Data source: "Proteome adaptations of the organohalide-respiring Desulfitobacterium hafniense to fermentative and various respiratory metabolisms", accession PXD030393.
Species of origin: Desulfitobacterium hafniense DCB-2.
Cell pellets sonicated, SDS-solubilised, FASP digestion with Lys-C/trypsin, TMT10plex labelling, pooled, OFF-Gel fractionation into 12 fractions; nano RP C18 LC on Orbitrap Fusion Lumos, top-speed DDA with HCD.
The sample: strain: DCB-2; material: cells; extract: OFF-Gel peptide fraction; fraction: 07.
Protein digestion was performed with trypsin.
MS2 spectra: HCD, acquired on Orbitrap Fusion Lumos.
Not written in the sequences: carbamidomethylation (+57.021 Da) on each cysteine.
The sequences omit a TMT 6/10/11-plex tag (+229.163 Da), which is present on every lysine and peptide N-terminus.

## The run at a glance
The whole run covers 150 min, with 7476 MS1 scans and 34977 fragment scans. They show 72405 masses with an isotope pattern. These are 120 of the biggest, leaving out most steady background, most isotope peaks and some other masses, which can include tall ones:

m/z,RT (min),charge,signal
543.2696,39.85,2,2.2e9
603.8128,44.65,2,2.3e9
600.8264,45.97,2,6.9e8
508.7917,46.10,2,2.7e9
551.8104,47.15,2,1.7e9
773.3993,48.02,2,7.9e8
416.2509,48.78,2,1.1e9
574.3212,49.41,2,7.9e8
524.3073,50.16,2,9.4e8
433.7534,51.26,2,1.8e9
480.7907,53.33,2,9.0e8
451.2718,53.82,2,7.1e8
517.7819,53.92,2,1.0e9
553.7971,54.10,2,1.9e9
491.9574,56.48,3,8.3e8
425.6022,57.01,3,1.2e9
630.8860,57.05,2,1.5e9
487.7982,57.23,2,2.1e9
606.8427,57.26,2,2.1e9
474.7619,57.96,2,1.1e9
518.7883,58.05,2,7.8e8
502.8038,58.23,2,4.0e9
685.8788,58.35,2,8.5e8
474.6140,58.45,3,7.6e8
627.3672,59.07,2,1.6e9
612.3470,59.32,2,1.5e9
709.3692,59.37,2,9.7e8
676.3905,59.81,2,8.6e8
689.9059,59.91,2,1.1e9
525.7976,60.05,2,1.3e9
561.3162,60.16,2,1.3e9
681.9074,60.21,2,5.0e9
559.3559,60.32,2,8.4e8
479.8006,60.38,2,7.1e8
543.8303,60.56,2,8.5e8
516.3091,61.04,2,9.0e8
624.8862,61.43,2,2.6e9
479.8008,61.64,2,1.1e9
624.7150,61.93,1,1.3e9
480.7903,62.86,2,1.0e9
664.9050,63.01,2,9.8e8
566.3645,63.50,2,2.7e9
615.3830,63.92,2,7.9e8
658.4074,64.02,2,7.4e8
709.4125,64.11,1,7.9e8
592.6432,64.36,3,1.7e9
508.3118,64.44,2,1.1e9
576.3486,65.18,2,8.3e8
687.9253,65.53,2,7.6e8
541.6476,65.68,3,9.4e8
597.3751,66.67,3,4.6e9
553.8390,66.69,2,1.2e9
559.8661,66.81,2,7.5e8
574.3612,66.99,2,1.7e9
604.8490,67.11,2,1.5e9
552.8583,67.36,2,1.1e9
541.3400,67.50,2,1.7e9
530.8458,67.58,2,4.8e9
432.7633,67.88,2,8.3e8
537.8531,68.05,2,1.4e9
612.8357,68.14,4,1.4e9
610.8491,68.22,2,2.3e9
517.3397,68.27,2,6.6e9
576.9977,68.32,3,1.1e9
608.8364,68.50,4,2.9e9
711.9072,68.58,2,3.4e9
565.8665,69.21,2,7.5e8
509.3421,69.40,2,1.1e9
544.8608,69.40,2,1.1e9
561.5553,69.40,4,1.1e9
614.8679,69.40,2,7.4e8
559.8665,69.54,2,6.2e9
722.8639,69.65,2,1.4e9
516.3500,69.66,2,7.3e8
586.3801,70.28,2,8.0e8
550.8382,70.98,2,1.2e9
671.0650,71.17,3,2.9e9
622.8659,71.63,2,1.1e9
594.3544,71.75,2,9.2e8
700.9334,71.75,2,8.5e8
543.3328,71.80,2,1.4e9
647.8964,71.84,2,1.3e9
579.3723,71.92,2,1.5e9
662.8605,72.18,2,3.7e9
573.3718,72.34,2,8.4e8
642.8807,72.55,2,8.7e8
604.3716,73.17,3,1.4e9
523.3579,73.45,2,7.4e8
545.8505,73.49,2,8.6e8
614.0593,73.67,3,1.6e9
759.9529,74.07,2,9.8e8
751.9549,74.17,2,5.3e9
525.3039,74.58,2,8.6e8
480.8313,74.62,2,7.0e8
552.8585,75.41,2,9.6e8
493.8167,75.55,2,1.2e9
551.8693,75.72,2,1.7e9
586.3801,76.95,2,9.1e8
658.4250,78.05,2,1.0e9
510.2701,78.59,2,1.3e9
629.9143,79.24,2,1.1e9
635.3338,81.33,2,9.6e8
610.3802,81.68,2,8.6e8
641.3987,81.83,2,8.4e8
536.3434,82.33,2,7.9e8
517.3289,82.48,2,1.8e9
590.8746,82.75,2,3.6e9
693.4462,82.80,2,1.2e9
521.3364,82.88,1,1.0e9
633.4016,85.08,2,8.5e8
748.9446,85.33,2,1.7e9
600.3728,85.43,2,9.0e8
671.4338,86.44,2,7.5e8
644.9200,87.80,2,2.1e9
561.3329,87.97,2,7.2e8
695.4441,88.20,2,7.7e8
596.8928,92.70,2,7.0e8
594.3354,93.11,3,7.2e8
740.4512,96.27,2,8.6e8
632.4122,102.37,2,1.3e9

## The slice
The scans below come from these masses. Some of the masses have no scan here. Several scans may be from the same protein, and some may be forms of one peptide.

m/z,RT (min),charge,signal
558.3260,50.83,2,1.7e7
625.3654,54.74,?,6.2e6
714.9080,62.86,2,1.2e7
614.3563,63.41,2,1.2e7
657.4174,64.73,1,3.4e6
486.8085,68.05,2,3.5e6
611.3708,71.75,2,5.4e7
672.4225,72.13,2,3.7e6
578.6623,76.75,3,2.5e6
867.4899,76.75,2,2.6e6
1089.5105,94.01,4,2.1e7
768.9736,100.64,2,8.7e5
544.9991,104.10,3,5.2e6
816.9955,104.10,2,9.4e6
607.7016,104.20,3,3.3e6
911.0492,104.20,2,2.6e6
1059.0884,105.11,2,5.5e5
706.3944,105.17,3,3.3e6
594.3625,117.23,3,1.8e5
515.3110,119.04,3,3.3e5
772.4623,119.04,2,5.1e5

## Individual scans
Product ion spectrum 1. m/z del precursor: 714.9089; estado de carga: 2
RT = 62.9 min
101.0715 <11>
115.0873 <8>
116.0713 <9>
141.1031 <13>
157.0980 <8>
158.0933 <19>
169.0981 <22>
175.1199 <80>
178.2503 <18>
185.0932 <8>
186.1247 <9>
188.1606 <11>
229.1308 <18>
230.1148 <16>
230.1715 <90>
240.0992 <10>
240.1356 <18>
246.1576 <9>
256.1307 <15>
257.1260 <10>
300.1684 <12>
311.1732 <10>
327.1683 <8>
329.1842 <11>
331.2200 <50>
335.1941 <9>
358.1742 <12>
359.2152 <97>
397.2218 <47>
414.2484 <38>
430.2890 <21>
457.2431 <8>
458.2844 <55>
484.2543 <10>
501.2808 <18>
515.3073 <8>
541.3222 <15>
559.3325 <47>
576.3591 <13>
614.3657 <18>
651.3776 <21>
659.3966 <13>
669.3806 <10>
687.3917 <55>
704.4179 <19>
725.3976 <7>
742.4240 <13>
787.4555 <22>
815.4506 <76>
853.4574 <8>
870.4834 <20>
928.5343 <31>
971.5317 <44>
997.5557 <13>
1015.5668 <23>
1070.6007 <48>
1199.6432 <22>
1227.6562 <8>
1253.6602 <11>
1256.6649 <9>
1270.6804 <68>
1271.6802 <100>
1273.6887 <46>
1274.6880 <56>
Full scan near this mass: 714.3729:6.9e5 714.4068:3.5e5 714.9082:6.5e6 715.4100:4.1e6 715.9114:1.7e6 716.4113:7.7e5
Candidates:
* EVTQQLSPAAR 99%
Ions assigned: 175.1199 -> y1+; 246.1576 -> y2+; 414.2484 -> y4+; 501.2808 -> y5+; 614.3657 -> y6+; 742.4240 -> y7+; 870.4834 -> y8+; 971.5317 -> y9+; 1070.6007 -> y10+; 359.2152 -> b1+; 458.2844 -> b2+; 559.3325 -> b3+; 687.3917 -> b4+; 815.4506 -> b5+; 928.5343 -> b6+; 1015.5668 -> b7+; 158.0933 -> y1-NH3+; 229.1308 -> y2-NH3+; 300.1684 -> y3-NH3+; 397.2218 -> y4-NH3+; 484.2543 -> y5-NH3+; 725.3976 -> y7-NH3+; 853.4574 -> y8-NH3+; 541.3222 -> b3-H2O+; 669.3806 -> b4-H2O+; 997.5557 -> b7-H2O+; 331.2200 -> a1+; 430.2890 -> a2+; 659.3966 -> a4+; 787.4555 -> a5+; 141.1031 -> internal PA-CO; 157.0980 -> internal SP-CO; 169.0981 -> internal PA; 185.0932 -> internal SP; 230.1148 -> internal TQ; 240.1356 -> internal PAA; 256.1307 -> internal SPA; 257.1260 -> internal QQ; 311.1732 -> internal VTQ-H2O; 327.1683 -> internal SPAA; 329.1842 -> internal VTQ; 358.1742 -> internal TQQ; 457.2431 -> internal VTQQ; 101.0715 -> imm Q; 230.1715 -> intact tag

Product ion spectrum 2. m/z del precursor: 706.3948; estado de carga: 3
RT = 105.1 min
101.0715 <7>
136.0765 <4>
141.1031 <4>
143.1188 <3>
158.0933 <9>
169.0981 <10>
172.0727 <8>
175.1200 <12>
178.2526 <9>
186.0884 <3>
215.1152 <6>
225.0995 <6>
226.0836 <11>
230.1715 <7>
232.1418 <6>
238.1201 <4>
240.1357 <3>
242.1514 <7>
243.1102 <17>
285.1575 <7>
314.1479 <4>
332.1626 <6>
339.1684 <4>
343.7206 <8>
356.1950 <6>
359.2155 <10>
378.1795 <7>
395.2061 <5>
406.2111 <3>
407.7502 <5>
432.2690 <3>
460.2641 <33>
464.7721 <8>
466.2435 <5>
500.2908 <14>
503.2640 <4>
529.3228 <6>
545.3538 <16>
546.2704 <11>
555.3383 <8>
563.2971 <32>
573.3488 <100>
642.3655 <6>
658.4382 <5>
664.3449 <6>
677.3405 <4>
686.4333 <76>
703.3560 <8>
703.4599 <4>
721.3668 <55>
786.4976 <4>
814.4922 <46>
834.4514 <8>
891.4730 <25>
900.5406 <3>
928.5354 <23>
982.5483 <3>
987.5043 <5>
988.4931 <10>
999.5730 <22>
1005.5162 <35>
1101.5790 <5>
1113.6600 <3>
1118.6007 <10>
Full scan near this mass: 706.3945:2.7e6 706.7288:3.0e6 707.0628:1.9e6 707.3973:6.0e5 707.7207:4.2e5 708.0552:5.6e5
Candidates:
* ETIIQNALNGIGTPAYGR 99%
Ions assigned: 175.1200 -> y1+; 232.1418 -> y2+; 395.2061 -> y3+; 466.2435 -> y4+; 563.2971 -> y5+; 664.3449 -> y6+; 721.3668 -> y7+; 834.4514 -> y8+; 891.4730 -> y9+; 1005.5162 -> y10+; 503.2640 -> y10++; 1118.6007 -> y11+; 359.2155 -> b1+; 460.2641 -> b2+; 573.3488 -> b3+; 686.4333 -> b4+; 814.4922 -> b5+; 928.5354 -> b6+; 999.5730 -> b7+; 158.0933 -> y1-NH3+; 215.1152 -> y2-NH3+; 378.1795 -> y3-NH3+; 546.2704 -> y5-NH3+; 703.3560 -> y7-H2O+; 987.5043 -> y10-H2O+; 988.4931 -> y10-NH3+; 1101.5790 -> y11-NH3+; 555.3383 -> b3-H2O+; 982.5483 -> b7-NH3+; 432.2690 -> a2+; 545.3538 -> a3+; 658.4382 -> a4+; 786.4976 -> a5+; 900.5406 -> a6+; 141.1031 -> internal PA-CO; 169.0981 -> internal PA; 172.0727 -> internal NG; 186.0884 -> internal NA; 242.1514 -> internal IQ; 243.1102 -> internal QN; 285.1575 -> internal LNG; 314.1479 -> internal QNA; 332.1626 -> internal PAY; 356.1950 -> internal IQN; 101.0715 -> imm Q; 136.0765 -> imm Y; 230.1715 -> intact tag

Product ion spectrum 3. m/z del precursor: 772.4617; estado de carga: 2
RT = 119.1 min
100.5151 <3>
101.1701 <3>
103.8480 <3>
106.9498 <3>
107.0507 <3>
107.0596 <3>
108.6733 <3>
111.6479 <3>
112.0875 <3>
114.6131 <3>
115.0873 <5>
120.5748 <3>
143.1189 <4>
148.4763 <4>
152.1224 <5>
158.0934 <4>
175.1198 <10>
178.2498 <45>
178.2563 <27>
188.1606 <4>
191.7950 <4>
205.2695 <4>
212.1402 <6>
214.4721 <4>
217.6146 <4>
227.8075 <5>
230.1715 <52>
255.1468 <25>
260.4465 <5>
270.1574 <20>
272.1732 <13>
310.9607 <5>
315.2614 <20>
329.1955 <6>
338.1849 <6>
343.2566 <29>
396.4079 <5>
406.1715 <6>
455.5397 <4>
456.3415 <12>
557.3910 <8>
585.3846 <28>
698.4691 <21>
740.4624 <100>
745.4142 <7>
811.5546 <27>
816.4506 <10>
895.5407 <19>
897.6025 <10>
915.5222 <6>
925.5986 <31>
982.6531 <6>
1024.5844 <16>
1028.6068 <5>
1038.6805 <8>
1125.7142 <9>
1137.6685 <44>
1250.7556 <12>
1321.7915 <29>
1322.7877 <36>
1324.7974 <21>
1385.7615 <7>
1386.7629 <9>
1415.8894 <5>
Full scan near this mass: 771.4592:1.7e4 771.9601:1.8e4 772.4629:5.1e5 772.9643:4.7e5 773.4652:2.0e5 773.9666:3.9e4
Candidates:
* ILELLNISM(+15.99)PR 99%
Ions assigned: 175.1198 -> y1+; 272.1732 -> y2+; 343.2566 -> b1+; 456.3415 -> b2+; 585.3846 -> b3+; 698.4691 -> b4+; 811.5546 -> b5+; 925.5986 -> b6+; 1038.6805 -> b7+; 1125.7142 -> b8+; 158.0934 -> y1-NH3+; 255.1468 -> y2-NH3+; 895.5407 -> y8-CH4SO+; 1024.5844 -> y9-CH4SO+; 1137.6685 -> y10-CH4SO+; 315.2614 -> a1+; 557.3910 -> a3+; 897.6025 -> a6+; 740.4624 -> prec-CH4SO++; 112.0875 -> imm R-NH3; 230.1715 -> intact tag

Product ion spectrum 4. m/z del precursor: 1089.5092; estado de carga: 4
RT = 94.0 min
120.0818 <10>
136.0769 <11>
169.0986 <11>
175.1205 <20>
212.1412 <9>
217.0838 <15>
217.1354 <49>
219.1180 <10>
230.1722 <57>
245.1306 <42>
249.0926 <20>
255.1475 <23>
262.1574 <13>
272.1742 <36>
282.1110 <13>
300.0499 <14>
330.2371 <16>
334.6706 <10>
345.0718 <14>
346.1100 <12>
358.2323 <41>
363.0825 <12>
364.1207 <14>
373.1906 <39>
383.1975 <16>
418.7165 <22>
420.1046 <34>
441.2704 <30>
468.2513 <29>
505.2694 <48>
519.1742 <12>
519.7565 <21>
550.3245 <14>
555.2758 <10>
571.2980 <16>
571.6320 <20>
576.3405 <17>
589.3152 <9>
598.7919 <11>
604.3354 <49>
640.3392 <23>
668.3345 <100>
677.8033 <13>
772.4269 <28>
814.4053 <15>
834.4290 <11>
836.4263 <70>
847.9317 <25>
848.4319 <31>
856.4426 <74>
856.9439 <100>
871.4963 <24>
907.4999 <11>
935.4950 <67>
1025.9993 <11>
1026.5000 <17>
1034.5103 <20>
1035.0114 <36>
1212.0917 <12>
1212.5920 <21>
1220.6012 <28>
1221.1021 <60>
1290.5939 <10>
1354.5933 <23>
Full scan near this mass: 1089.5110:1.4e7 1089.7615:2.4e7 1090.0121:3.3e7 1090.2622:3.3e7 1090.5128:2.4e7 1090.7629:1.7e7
Candidates: none found

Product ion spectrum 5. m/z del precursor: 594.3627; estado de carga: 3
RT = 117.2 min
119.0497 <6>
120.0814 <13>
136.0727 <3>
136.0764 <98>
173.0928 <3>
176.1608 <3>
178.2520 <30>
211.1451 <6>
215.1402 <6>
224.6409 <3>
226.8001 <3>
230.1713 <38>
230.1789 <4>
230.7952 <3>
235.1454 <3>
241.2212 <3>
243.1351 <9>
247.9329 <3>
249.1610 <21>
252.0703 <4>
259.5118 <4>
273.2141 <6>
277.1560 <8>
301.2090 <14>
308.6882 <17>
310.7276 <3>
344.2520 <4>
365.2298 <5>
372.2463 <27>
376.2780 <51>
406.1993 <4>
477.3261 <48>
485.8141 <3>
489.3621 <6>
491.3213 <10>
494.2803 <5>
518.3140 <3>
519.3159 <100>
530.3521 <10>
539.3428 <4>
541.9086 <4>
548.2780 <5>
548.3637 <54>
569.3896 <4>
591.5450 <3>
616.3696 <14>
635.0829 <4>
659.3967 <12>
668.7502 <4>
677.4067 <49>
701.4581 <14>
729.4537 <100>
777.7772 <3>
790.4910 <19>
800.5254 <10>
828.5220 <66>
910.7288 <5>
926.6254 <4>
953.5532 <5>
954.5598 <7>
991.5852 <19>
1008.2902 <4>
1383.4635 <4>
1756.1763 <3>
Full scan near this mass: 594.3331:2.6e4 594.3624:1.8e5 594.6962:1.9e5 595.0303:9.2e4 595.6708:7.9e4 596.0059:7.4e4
Candidates:
* AAFPLVYLEATK 99%
Ions assigned: 376.2780 -> y1+; 477.3261 -> y2+; 548.3637 -> y3+; 677.4067 -> y4+; 790.4910 -> y5+; 953.5532 -> y6+; 301.2090 -> b1+; 372.2463 -> b2+; 519.3159 -> b3+; 616.3696 -> b4+; 729.4537 -> b5+; 828.5220 -> b6+; 991.5852 -> b7+; 530.3521 -> y3-H2O+; 659.3967 -> y4-H2O+; 273.2141 -> a1+; 344.2520 -> a2+; 491.3213 -> a3+; 701.4581 -> a5+; 800.5254 -> a6+; 173.0928 -> internal AT; 211.1451 -> internal PL; 215.1402 -> internal LE-CO; 243.1351 -> internal LE; 249.1610 -> internal YL-CO; 277.1560 -> internal YL; 406.1993 -> internal YLE; 120.0814 -> imm F; 136.0764 -> imm Y; 230.1713 -> intact tag

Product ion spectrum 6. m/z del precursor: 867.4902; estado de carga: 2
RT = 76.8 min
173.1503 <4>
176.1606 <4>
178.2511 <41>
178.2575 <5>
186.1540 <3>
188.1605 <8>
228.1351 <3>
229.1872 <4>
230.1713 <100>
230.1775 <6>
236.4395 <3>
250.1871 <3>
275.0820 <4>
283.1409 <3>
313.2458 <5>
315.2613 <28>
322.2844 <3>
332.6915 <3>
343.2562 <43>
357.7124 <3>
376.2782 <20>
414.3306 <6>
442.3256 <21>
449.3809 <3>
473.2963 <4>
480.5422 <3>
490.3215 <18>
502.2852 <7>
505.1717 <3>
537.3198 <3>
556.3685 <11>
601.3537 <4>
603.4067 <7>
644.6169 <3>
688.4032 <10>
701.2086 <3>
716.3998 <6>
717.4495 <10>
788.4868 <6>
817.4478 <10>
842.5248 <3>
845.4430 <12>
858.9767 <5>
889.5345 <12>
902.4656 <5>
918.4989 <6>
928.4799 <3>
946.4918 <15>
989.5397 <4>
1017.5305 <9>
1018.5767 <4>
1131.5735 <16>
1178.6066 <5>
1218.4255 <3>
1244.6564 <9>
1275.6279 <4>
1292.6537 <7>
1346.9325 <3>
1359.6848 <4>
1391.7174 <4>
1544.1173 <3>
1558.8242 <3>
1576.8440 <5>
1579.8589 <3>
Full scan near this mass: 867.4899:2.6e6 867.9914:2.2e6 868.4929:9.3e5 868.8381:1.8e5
Candidates:
* LVNCETANLNK 99%
Ions assigned: 376.2782 -> y1+; 490.3215 -> y2+; 603.4067 -> y3+; 717.4495 -> y4+; 788.4868 -> y5+; 889.5345 -> y6+; 1018.5767 -> y7+; 1178.6066 -> y8+; 1292.6537 -> y9+; 1391.7174 -> y10+; 343.2562 -> b1+; 442.3256 -> b2+; 556.3685 -> b3+; 716.3998 -> b4+; 845.4430 -> b5+; 946.4918 -> b6+; 1017.5305 -> b7+; 1131.5735 -> b8+; 1244.6564 -> b9+; 473.2963 -> y2-NH3+; 1275.6279 -> y9-NH3+; 928.4799 -> b6-H2O+; 315.2613 -> a1+; 414.3306 -> a2+; 688.4032 -> a4+; 817.4478 -> a5+; 918.4989 -> a6+; 989.5397 -> a7+; 858.9767 -> prec-NH3++; 228.1351 -> internal NL; 275.0820 -> internal NC; 505.1717 -> internal NCET; 230.1713 -> intact tag

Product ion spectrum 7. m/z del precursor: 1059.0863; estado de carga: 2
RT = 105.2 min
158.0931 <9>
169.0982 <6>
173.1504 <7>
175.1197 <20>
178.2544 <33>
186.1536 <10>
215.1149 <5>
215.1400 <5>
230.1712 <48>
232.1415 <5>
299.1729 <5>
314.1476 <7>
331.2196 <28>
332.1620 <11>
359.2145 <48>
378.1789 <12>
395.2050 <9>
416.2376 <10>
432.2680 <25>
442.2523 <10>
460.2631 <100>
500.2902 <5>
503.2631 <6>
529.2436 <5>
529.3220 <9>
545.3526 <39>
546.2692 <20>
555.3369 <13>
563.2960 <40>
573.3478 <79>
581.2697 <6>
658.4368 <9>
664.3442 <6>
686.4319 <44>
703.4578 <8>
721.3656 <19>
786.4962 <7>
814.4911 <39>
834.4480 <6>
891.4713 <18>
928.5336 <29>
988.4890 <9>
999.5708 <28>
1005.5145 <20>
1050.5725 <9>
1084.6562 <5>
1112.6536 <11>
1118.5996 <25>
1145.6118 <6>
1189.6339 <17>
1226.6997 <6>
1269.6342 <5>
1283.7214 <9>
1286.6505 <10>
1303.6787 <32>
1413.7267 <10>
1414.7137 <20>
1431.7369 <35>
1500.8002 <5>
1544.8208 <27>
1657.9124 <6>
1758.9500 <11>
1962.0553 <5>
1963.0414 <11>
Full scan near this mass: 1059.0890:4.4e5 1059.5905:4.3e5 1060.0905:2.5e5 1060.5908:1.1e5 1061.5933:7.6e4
Same neutral mass as scan 2, at another charge and at about the same time. The peaks in common include that scan's y5+, y6+, y7+, y8+, y9+, y10+, y10++ and y11+.
Candidates:
* ETIIQNALNGIGTPAYGR 99%
Ions assigned: 175.1197 -> y1+; 232.1415 -> y2+; 395.2050 -> y3+; 563.2960 -> y5+; 664.3442 -> y6+; 721.3656 -> y7+; 834.4480 -> y8+; 891.4713 -> y9+; 1005.5145 -> y10+; 503.2631 -> y10++; 1118.5996 -> y11+; 1189.6339 -> y12+; 1303.6787 -> y13+; 1431.7369 -> y14+; 1544.8208 -> y15+; 1657.9124 -> y16+; 1758.9500 -> y17+; 359.2145 -> b1+; 460.2631 -> b2+; 573.3478 -> b3+; 686.4319 -> b4+; 814.4911 -> b5+; 928.5336 -> b6+; 999.5708 -> b7+; 1112.6536 -> b8+; 1226.6997 -> b9+; 1283.7214 -> b10+; 158.0931 -> y1-NH3+; 215.1149 -> y2-NH3+; 378.1789 -> y3-NH3+; 546.2692 -> y5-NH3+; 988.4890 -> y10-NH3+; 1286.6505 -> y13-NH3+; 1413.7267 -> y14-H2O+; 1414.7137 -> y14-NH3+; 442.2523 -> b2-H2O+; 555.3369 -> b3-H2O+; 331.2196 -> a1+; 432.2680 -> a2+; 545.3526 -> a3+; 658.4368 -> a4+; 786.4962 -> a5+; 1084.6562 -> a8+; 1050.5725 -> prec-NH3++; 169.0982 -> internal PA; 215.1400 -> internal TI; 299.1729 -> internal NAL; 314.1476 -> internal QNA; 332.1620 -> internal PAY; 230.1712 -> intact tag

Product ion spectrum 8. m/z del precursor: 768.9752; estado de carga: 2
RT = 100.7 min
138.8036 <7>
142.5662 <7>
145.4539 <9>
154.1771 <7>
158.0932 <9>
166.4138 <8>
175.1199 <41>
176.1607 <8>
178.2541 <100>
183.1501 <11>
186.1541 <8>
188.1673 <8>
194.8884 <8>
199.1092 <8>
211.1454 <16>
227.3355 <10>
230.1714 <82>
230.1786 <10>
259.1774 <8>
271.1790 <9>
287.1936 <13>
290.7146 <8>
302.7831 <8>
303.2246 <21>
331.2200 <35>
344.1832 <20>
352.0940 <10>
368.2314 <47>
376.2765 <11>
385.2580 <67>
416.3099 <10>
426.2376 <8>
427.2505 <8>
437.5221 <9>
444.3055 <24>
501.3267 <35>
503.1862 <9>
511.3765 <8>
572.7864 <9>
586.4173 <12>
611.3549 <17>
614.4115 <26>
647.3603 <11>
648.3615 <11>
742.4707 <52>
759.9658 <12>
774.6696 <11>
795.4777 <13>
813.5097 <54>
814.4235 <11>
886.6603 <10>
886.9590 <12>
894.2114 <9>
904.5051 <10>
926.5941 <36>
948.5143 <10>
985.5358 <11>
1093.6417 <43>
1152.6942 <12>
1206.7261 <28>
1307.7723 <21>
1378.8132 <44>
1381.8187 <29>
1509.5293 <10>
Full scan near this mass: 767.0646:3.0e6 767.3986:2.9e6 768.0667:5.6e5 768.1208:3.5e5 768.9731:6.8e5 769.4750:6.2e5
Candidates:
* TIGLQALPEPLR 99%
Ions assigned: 175.1199 -> y1+; 385.2580 -> y3+; 611.3549 -> y5+; 795.4777 -> y7+; 1093.6417 -> y10+; 1206.7261 -> y11+; 331.2200 -> b1+; 444.3055 -> b2+; 501.3267 -> b3+; 614.4115 -> b4+; 742.4707 -> b5+; 813.5097 -> b6+; 926.5941 -> b7+; 1152.6942 -> b9+; 158.0932 -> y1-NH3+; 271.1790 -> y2-NH3+; 368.2314 -> y3-NH3+; 303.2246 -> a1+; 416.3099 -> a2+; 586.4173 -> a4+; 759.9658 -> prec-H2O++; 183.1501 -> internal LP-CO; 211.1454 -> internal LP; 230.1714 -> intact tag

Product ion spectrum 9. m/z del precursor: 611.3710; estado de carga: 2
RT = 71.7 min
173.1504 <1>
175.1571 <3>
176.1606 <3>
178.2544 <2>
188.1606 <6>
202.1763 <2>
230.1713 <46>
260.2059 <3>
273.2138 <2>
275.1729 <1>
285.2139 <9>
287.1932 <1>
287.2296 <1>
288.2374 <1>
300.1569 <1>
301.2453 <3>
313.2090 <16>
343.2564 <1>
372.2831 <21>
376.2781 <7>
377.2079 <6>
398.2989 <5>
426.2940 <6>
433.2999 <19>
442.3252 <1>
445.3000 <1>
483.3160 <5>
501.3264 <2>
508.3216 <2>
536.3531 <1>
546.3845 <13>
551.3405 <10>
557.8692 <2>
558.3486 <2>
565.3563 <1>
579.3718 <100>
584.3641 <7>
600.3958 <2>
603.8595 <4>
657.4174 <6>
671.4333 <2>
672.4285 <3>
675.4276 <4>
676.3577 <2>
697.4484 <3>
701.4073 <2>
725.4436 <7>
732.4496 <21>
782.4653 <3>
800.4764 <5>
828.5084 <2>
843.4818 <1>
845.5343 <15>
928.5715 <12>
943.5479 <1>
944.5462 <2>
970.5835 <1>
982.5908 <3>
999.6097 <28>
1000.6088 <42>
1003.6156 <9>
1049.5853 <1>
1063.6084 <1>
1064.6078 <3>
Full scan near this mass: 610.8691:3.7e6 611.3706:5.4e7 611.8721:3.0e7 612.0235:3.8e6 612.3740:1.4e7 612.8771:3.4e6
Candidates:
* M(+15.99)IGEIGK 99%
Ions assigned: 376.2781 -> y1+; 433.2999 -> y2+; 546.3845 -> y3+; 675.4276 -> y4+; 732.4496 -> y5+; 845.5343 -> y6+; 377.2079 -> b1+; 676.3577 -> b4+; 657.4174 -> y4-H2O+; 828.5084 -> y6-NH3+; 426.2940 -> b2-CH4SO+; 483.3160 -> b3-CH4SO+; 725.4436 -> b5-CH4SO+; 782.4653 -> b6-CH4SO+; 579.3718 -> prec-CH4SO++; 230.1713 -> intact tag

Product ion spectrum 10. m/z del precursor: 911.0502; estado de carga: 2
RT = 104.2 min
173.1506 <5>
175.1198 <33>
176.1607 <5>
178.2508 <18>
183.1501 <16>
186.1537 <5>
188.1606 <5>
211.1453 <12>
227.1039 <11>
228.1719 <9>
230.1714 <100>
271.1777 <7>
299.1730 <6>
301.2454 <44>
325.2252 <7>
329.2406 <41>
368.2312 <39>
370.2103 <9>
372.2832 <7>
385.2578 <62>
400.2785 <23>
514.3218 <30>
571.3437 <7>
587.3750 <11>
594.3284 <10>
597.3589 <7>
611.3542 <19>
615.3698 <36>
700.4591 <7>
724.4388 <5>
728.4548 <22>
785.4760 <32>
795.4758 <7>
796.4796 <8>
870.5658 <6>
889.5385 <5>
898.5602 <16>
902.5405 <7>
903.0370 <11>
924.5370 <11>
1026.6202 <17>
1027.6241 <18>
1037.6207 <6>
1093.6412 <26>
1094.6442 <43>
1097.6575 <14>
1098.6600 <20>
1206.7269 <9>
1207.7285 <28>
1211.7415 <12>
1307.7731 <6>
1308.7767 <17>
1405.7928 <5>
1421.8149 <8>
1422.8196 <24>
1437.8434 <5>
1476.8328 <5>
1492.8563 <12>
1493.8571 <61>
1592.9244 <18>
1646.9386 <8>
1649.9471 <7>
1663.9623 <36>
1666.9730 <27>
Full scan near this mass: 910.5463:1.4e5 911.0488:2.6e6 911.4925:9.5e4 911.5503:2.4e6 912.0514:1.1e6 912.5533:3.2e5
Against scan 8, this peptide measures about 284.15 Da heavier. The peaks in common include that scan's y1+, y3+, y5+, y7+, y10+ and y11+. Moved by the same mass: that scan's b1+ to 615.3698 (b4+ here), b2+ to 728.4548 (b5+ here), b3+ to 785.4760 (b6+ here), b4+ to 898.5602 (b7+ here), b5+ to 1026.6202 (b8+ here).
Candidates:
* VANTIGLQALPEPLR 99%
Ions assigned: 175.1198 -> y1+; 385.2578 -> y3+; 611.3542 -> y5+; 724.4388 -> y6+; 795.4758 -> y7+; 1093.6412 -> y10+; 1206.7269 -> y11+; 1421.8149 -> y13+; 1492.8563 -> y14+; 329.2406 -> b1+; 400.2785 -> b2+; 514.3218 -> b3+; 615.3698 -> b4+; 728.4548 -> b5+; 785.4760 -> b6+; 898.5602 -> b7+; 1026.6202 -> b8+; 1097.6575 -> b9+; 271.1777 -> y2-NH3+; 368.2312 -> y3-NH3+; 594.3284 -> y5-NH3+; 597.3589 -> b4-H2O+; 301.2454 -> a1+; 372.2832 -> a2+; 587.3750 -> a4+; 700.4591 -> a5+; 870.5658 -> a7+; 902.5405 -> prec-NH3++; 183.1501 -> internal LP-CO; 211.1453 -> internal LP; 227.1039 -> internal PE; 299.1730 -> internal GLQ; 370.2103 -> internal GLQA; 230.1714 -> intact tag; 903.0370 -> prec-NH3++ isotope; 1027.6241 -> b8+ isotope

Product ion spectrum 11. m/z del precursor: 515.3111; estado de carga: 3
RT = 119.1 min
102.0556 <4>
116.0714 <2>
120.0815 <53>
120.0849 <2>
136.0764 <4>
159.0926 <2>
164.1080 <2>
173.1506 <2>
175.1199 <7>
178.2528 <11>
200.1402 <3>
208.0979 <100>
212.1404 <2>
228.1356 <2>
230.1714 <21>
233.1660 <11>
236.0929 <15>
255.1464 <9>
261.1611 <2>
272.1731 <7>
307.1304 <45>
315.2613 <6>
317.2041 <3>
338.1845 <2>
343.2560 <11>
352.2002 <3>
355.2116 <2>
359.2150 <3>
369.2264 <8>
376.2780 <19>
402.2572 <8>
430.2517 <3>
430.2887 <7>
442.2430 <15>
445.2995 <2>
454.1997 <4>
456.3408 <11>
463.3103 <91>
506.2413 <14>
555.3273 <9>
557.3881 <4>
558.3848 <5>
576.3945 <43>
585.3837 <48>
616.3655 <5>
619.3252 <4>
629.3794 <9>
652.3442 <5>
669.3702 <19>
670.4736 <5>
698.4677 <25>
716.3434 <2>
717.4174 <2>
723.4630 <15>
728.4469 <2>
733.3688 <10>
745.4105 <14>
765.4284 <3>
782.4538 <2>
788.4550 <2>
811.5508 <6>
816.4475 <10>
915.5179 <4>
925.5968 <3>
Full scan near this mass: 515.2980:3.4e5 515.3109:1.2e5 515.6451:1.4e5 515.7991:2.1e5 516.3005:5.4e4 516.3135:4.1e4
The same neutral mass as scan 3, at another charge and at about the same time. Recurring here: scan 3's b1+, b2+, b3+, b4+, b5+, b6+, y1+ and y2+.
Candidates:
* ILELLNISM(+15.99)PR 99%
Ions assigned: 175.1199 -> y1+; 272.1731 -> y2+; 506.2413 -> y4+; 619.3252 -> y5+; 733.3688 -> y6+; 343.2560 -> b1+; 456.3408 -> b2+; 585.3837 -> b3+; 698.4677 -> b4+; 811.5508 -> b5+; 925.5968 -> b6+; 255.1464 -> y2-NH3+; 355.2116 -> y3-CH4SO+; 442.2430 -> y4-CH4SO+; 555.3273 -> y5-CH4SO+; 669.3702 -> y6-CH4SO+; 716.3434 -> y6-NH3+; 782.4538 -> y7-CH4SO+; 315.2613 -> a1+; 557.3881 -> a3+; 670.4736 -> a4+; 102.0556 -> imm E; 230.1714 -> intact tag

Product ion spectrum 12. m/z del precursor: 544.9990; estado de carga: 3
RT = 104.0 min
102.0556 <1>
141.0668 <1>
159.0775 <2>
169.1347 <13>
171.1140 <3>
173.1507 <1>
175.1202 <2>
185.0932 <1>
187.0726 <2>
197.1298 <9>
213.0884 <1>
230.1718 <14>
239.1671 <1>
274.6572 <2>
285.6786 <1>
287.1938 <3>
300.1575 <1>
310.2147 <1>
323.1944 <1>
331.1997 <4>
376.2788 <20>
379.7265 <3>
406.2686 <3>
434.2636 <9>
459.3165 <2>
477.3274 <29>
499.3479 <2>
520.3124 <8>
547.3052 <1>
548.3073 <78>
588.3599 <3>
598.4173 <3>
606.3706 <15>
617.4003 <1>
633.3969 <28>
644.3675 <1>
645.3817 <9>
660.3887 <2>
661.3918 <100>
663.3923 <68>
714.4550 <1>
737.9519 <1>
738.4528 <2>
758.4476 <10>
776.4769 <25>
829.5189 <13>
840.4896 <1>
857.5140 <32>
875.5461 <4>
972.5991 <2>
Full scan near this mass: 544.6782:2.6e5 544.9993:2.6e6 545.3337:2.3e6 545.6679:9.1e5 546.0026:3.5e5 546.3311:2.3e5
Candidates:
* GFNLPVIGETK 99%
Ions assigned: 376.2788 -> y1+; 477.3274 -> y2+; 239.1671 -> y2++; 606.3706 -> y3+; 663.3923 -> y4+; 776.4769 -> y5+; 875.5461 -> y6+; 972.5991 -> y7+; 287.1938 -> b1+; 434.2636 -> b2+; 548.3073 -> b3+; 661.3918 -> b4+; 758.4476 -> b5+; 857.5140 -> b6+; 459.3165 -> y2-H2O+; 588.3599 -> y3-H2O+; 645.3817 -> y4-H2O+; 323.1944 -> y4-H2O++; 644.3675 -> b4-NH3+; 840.4896 -> b6-NH3+; 406.2686 -> a2+; 520.3124 -> a3+; 633.3969 -> a4+; 829.5189 -> a6+; 159.0775 -> internal GE-CO; 169.1347 -> internal PV-CO; 171.1140 -> internal IG; 187.0726 -> internal GE; 197.1298 -> internal PV; 300.1575 -> internal IGE; 310.2147 -> internal LPV; 102.0556 -> imm E; 230.1718 -> intact tag

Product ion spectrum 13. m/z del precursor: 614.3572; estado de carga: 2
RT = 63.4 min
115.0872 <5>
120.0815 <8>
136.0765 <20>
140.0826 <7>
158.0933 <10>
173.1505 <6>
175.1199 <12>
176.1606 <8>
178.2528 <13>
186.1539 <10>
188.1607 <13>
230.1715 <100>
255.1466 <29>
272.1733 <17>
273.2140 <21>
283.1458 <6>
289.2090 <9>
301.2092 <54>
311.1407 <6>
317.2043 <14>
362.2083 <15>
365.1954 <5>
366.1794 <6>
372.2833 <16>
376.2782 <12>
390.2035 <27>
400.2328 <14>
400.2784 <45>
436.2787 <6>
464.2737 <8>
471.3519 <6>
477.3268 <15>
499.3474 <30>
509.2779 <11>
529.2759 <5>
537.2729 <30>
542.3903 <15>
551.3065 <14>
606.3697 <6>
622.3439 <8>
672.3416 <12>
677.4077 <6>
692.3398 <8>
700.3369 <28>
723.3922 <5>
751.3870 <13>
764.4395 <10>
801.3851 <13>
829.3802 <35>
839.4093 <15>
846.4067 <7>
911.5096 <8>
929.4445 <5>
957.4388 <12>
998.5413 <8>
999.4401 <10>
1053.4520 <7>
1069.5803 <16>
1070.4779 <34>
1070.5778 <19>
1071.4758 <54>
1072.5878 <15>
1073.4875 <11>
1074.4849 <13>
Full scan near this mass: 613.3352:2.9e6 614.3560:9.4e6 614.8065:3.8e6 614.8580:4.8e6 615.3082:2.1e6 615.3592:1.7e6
Candidates:
* SFSAETK 90%
Ions assigned: 376.2782 -> y1+; 477.3268 -> y2+; 606.3697 -> y3+; 677.4077 -> y4+; 764.4395 -> y5+; 911.5096 -> y6+; 317.2043 -> b1+; 464.2737 -> b2+; 551.3065 -> b3+; 622.3439 -> b4+; 751.3870 -> b5+; 289.2090 -> a1+; 436.2787 -> a2+; 723.3922 -> a5+; 120.0815 -> imm F; 230.1715 -> intact tag
Probably mixed in: CFYEQPR (2+, m/z 614.81): 175.1199 -> y1+; 272.1733 -> y2+; 400.2328 -> y3+; 529.2759 -> y4+; 537.2729 -> b2+; 692.3398 -> y5+; 700.3369 -> b3+; 829.3802 -> b4+; 839.4093 -> y6+; 957.4388 -> b5+

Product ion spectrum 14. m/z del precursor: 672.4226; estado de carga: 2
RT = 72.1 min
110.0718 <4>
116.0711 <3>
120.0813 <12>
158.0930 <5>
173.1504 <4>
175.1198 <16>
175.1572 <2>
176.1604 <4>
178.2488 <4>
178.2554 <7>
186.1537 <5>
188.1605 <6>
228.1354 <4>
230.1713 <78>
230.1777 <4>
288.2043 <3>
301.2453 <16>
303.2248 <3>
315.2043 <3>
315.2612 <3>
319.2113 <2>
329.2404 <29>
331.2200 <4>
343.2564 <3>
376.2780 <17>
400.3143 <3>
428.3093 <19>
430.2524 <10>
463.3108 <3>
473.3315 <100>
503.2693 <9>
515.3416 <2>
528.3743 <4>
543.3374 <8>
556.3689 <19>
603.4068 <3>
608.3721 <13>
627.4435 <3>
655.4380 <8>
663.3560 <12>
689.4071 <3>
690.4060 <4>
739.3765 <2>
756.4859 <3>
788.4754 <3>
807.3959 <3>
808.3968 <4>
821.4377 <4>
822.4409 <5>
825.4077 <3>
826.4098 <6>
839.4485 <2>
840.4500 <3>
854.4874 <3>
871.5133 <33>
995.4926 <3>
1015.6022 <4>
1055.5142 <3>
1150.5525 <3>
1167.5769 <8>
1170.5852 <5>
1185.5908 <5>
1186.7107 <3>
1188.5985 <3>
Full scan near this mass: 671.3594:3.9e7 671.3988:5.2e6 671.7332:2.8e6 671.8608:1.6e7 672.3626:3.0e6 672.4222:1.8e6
Candidates:
* VVQVTDPK 99%
Ions assigned: 376.2780 -> y1+; 473.3315 -> y2+; 689.4071 -> y4+; 788.4754 -> y5+; 1015.6022 -> y7+; 329.2404 -> b1+; 428.3093 -> b2+; 556.3689 -> b3+; 655.4380 -> b4+; 756.4859 -> b5+; 871.5133 -> b6+; 854.4874 -> b6-NH3+; 301.2453 -> a1+; 400.3143 -> a2+; 528.3743 -> a3+; 627.4435 -> a4+; 228.1354 -> internal VQ; 230.1713 -> intact tag

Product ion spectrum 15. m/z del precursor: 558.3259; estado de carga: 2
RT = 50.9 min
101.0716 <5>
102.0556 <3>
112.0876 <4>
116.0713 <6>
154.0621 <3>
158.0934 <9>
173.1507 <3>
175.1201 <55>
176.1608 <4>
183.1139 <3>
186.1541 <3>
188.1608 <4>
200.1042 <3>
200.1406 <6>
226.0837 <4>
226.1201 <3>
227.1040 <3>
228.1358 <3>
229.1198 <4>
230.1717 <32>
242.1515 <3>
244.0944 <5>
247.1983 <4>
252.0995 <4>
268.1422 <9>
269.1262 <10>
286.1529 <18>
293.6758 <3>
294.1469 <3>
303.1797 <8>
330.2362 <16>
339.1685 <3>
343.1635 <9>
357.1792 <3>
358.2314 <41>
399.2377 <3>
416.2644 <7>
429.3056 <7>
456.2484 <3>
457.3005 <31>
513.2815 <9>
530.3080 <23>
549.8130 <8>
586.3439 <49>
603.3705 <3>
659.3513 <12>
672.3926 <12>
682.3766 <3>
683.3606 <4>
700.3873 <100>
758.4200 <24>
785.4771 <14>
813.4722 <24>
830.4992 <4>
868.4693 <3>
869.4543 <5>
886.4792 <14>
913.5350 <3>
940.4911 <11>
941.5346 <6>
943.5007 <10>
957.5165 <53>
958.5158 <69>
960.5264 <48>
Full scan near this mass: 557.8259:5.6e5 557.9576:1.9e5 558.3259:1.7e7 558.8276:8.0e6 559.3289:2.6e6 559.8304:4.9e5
Candidates:
* QVENIQR 99%
Ions assigned: 175.1201 -> y1+; 303.1797 -> y2+; 416.2644 -> y3+; 530.3080 -> y4+; 659.3513 -> y5+; 758.4200 -> y6+; 358.2314 -> b1+; 457.3005 -> b2+; 586.3439 -> b3+; 700.3873 -> b4+; 813.4722 -> b5+; 941.5346 -> b6+; 158.0934 -> y1-NH3+; 286.1529 -> y2-NH3+; 399.2377 -> y3-NH3+; 513.2815 -> y4-NH3+; 682.3766 -> b4-H2O+; 683.3606 -> b4-NH3+; 330.2362 -> a1+; 429.3056 -> a2+; 672.3926 -> a4+; 785.4771 -> a5+; 913.5350 -> a6+; 549.8130 -> prec-NH3++; 200.1406 -> internal NI-CO; 226.0837 -> internal EN-H2O; 228.1358 -> internal NI; 229.1198 -> internal VE; 242.1515 -> internal IQ; 244.0944 -> internal EN; 339.1685 -> internal ENI-H2O; 343.1635 -> internal VEN; 357.1792 -> internal ENI; 456.2484 -> internal VENI; 101.0716 -> imm Q; 102.0556 -> imm E; 112.0876 -> imm R-NH3; 230.1717 -> intact tag

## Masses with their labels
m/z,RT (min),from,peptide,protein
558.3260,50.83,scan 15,QVENIQR,whiA
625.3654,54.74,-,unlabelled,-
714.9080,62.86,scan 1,EVTQQLSPAAR,Alanine racemase (B8FZ85)
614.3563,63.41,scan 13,SFSAETK,whiA
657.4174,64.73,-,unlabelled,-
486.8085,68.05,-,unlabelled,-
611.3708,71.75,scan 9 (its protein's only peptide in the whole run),M(+15.99)IGEIGK,Rhodanese domain protein (B8G167) (rests on one peptide)
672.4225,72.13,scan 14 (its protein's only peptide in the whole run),VVQVTDPK,Methylated DNA-protein cysteine methyltransferase (B8FTB7) (rests on one peptide)
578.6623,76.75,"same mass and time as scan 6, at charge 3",LVNCETANLNK,whiA
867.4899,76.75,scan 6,LVNCETANLNK,whiA
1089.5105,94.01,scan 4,unlabelled,-
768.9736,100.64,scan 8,TIGLQALPEPLR,whiA
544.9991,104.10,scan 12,GFNLPVIGETK,Extracellular solute-binding protein family 5 (B8G1B3)
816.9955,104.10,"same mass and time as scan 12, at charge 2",GFNLPVIGETK,Extracellular solute-binding protein family 5 (B8G1B3)
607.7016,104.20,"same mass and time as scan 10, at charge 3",VANTIGLQALPEPLR,whiA
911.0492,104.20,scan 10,VANTIGLQALPEPLR,whiA
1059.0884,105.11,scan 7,ETIIQNALNGIGTPAYGR,Extracellular solute-binding protein family 5 (B8G1B3)
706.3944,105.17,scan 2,ETIIQNALNGIGTPAYGR,Extracellular solute-binding protein family 5 (B8G1B3)
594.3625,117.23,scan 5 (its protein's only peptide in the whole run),AAFPLVYLEATK,Methyltransferase type 11 (B8FPB3) (rests on one peptide)
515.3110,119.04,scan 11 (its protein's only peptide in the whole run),ILELLNISM(+15.99)PR,"Putative transcriptional regulator, PucR family (B8FWW7) (rests on one peptide)"
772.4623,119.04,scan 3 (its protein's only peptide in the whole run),ILELLNISM(+15.99)PR,"Putative transcriptional regulator, PucR family (B8FWW7) (rests on one peptide)"

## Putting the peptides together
- Scans 2, 7 and 12: 2 peptides of Extracellular solute-binding protein family 5 (Dhaf_1271, B8G1B3). These scans cover residues 267-277 and 305-322 of its 533 residues.
- Scans 6, 8, 10, 13 and 15: 5 peptides of Probable cell division protein WhiA (whiA, B8FXW4). These scans cover residues 2-8, 223-233 and 241-262 of its 317 residues.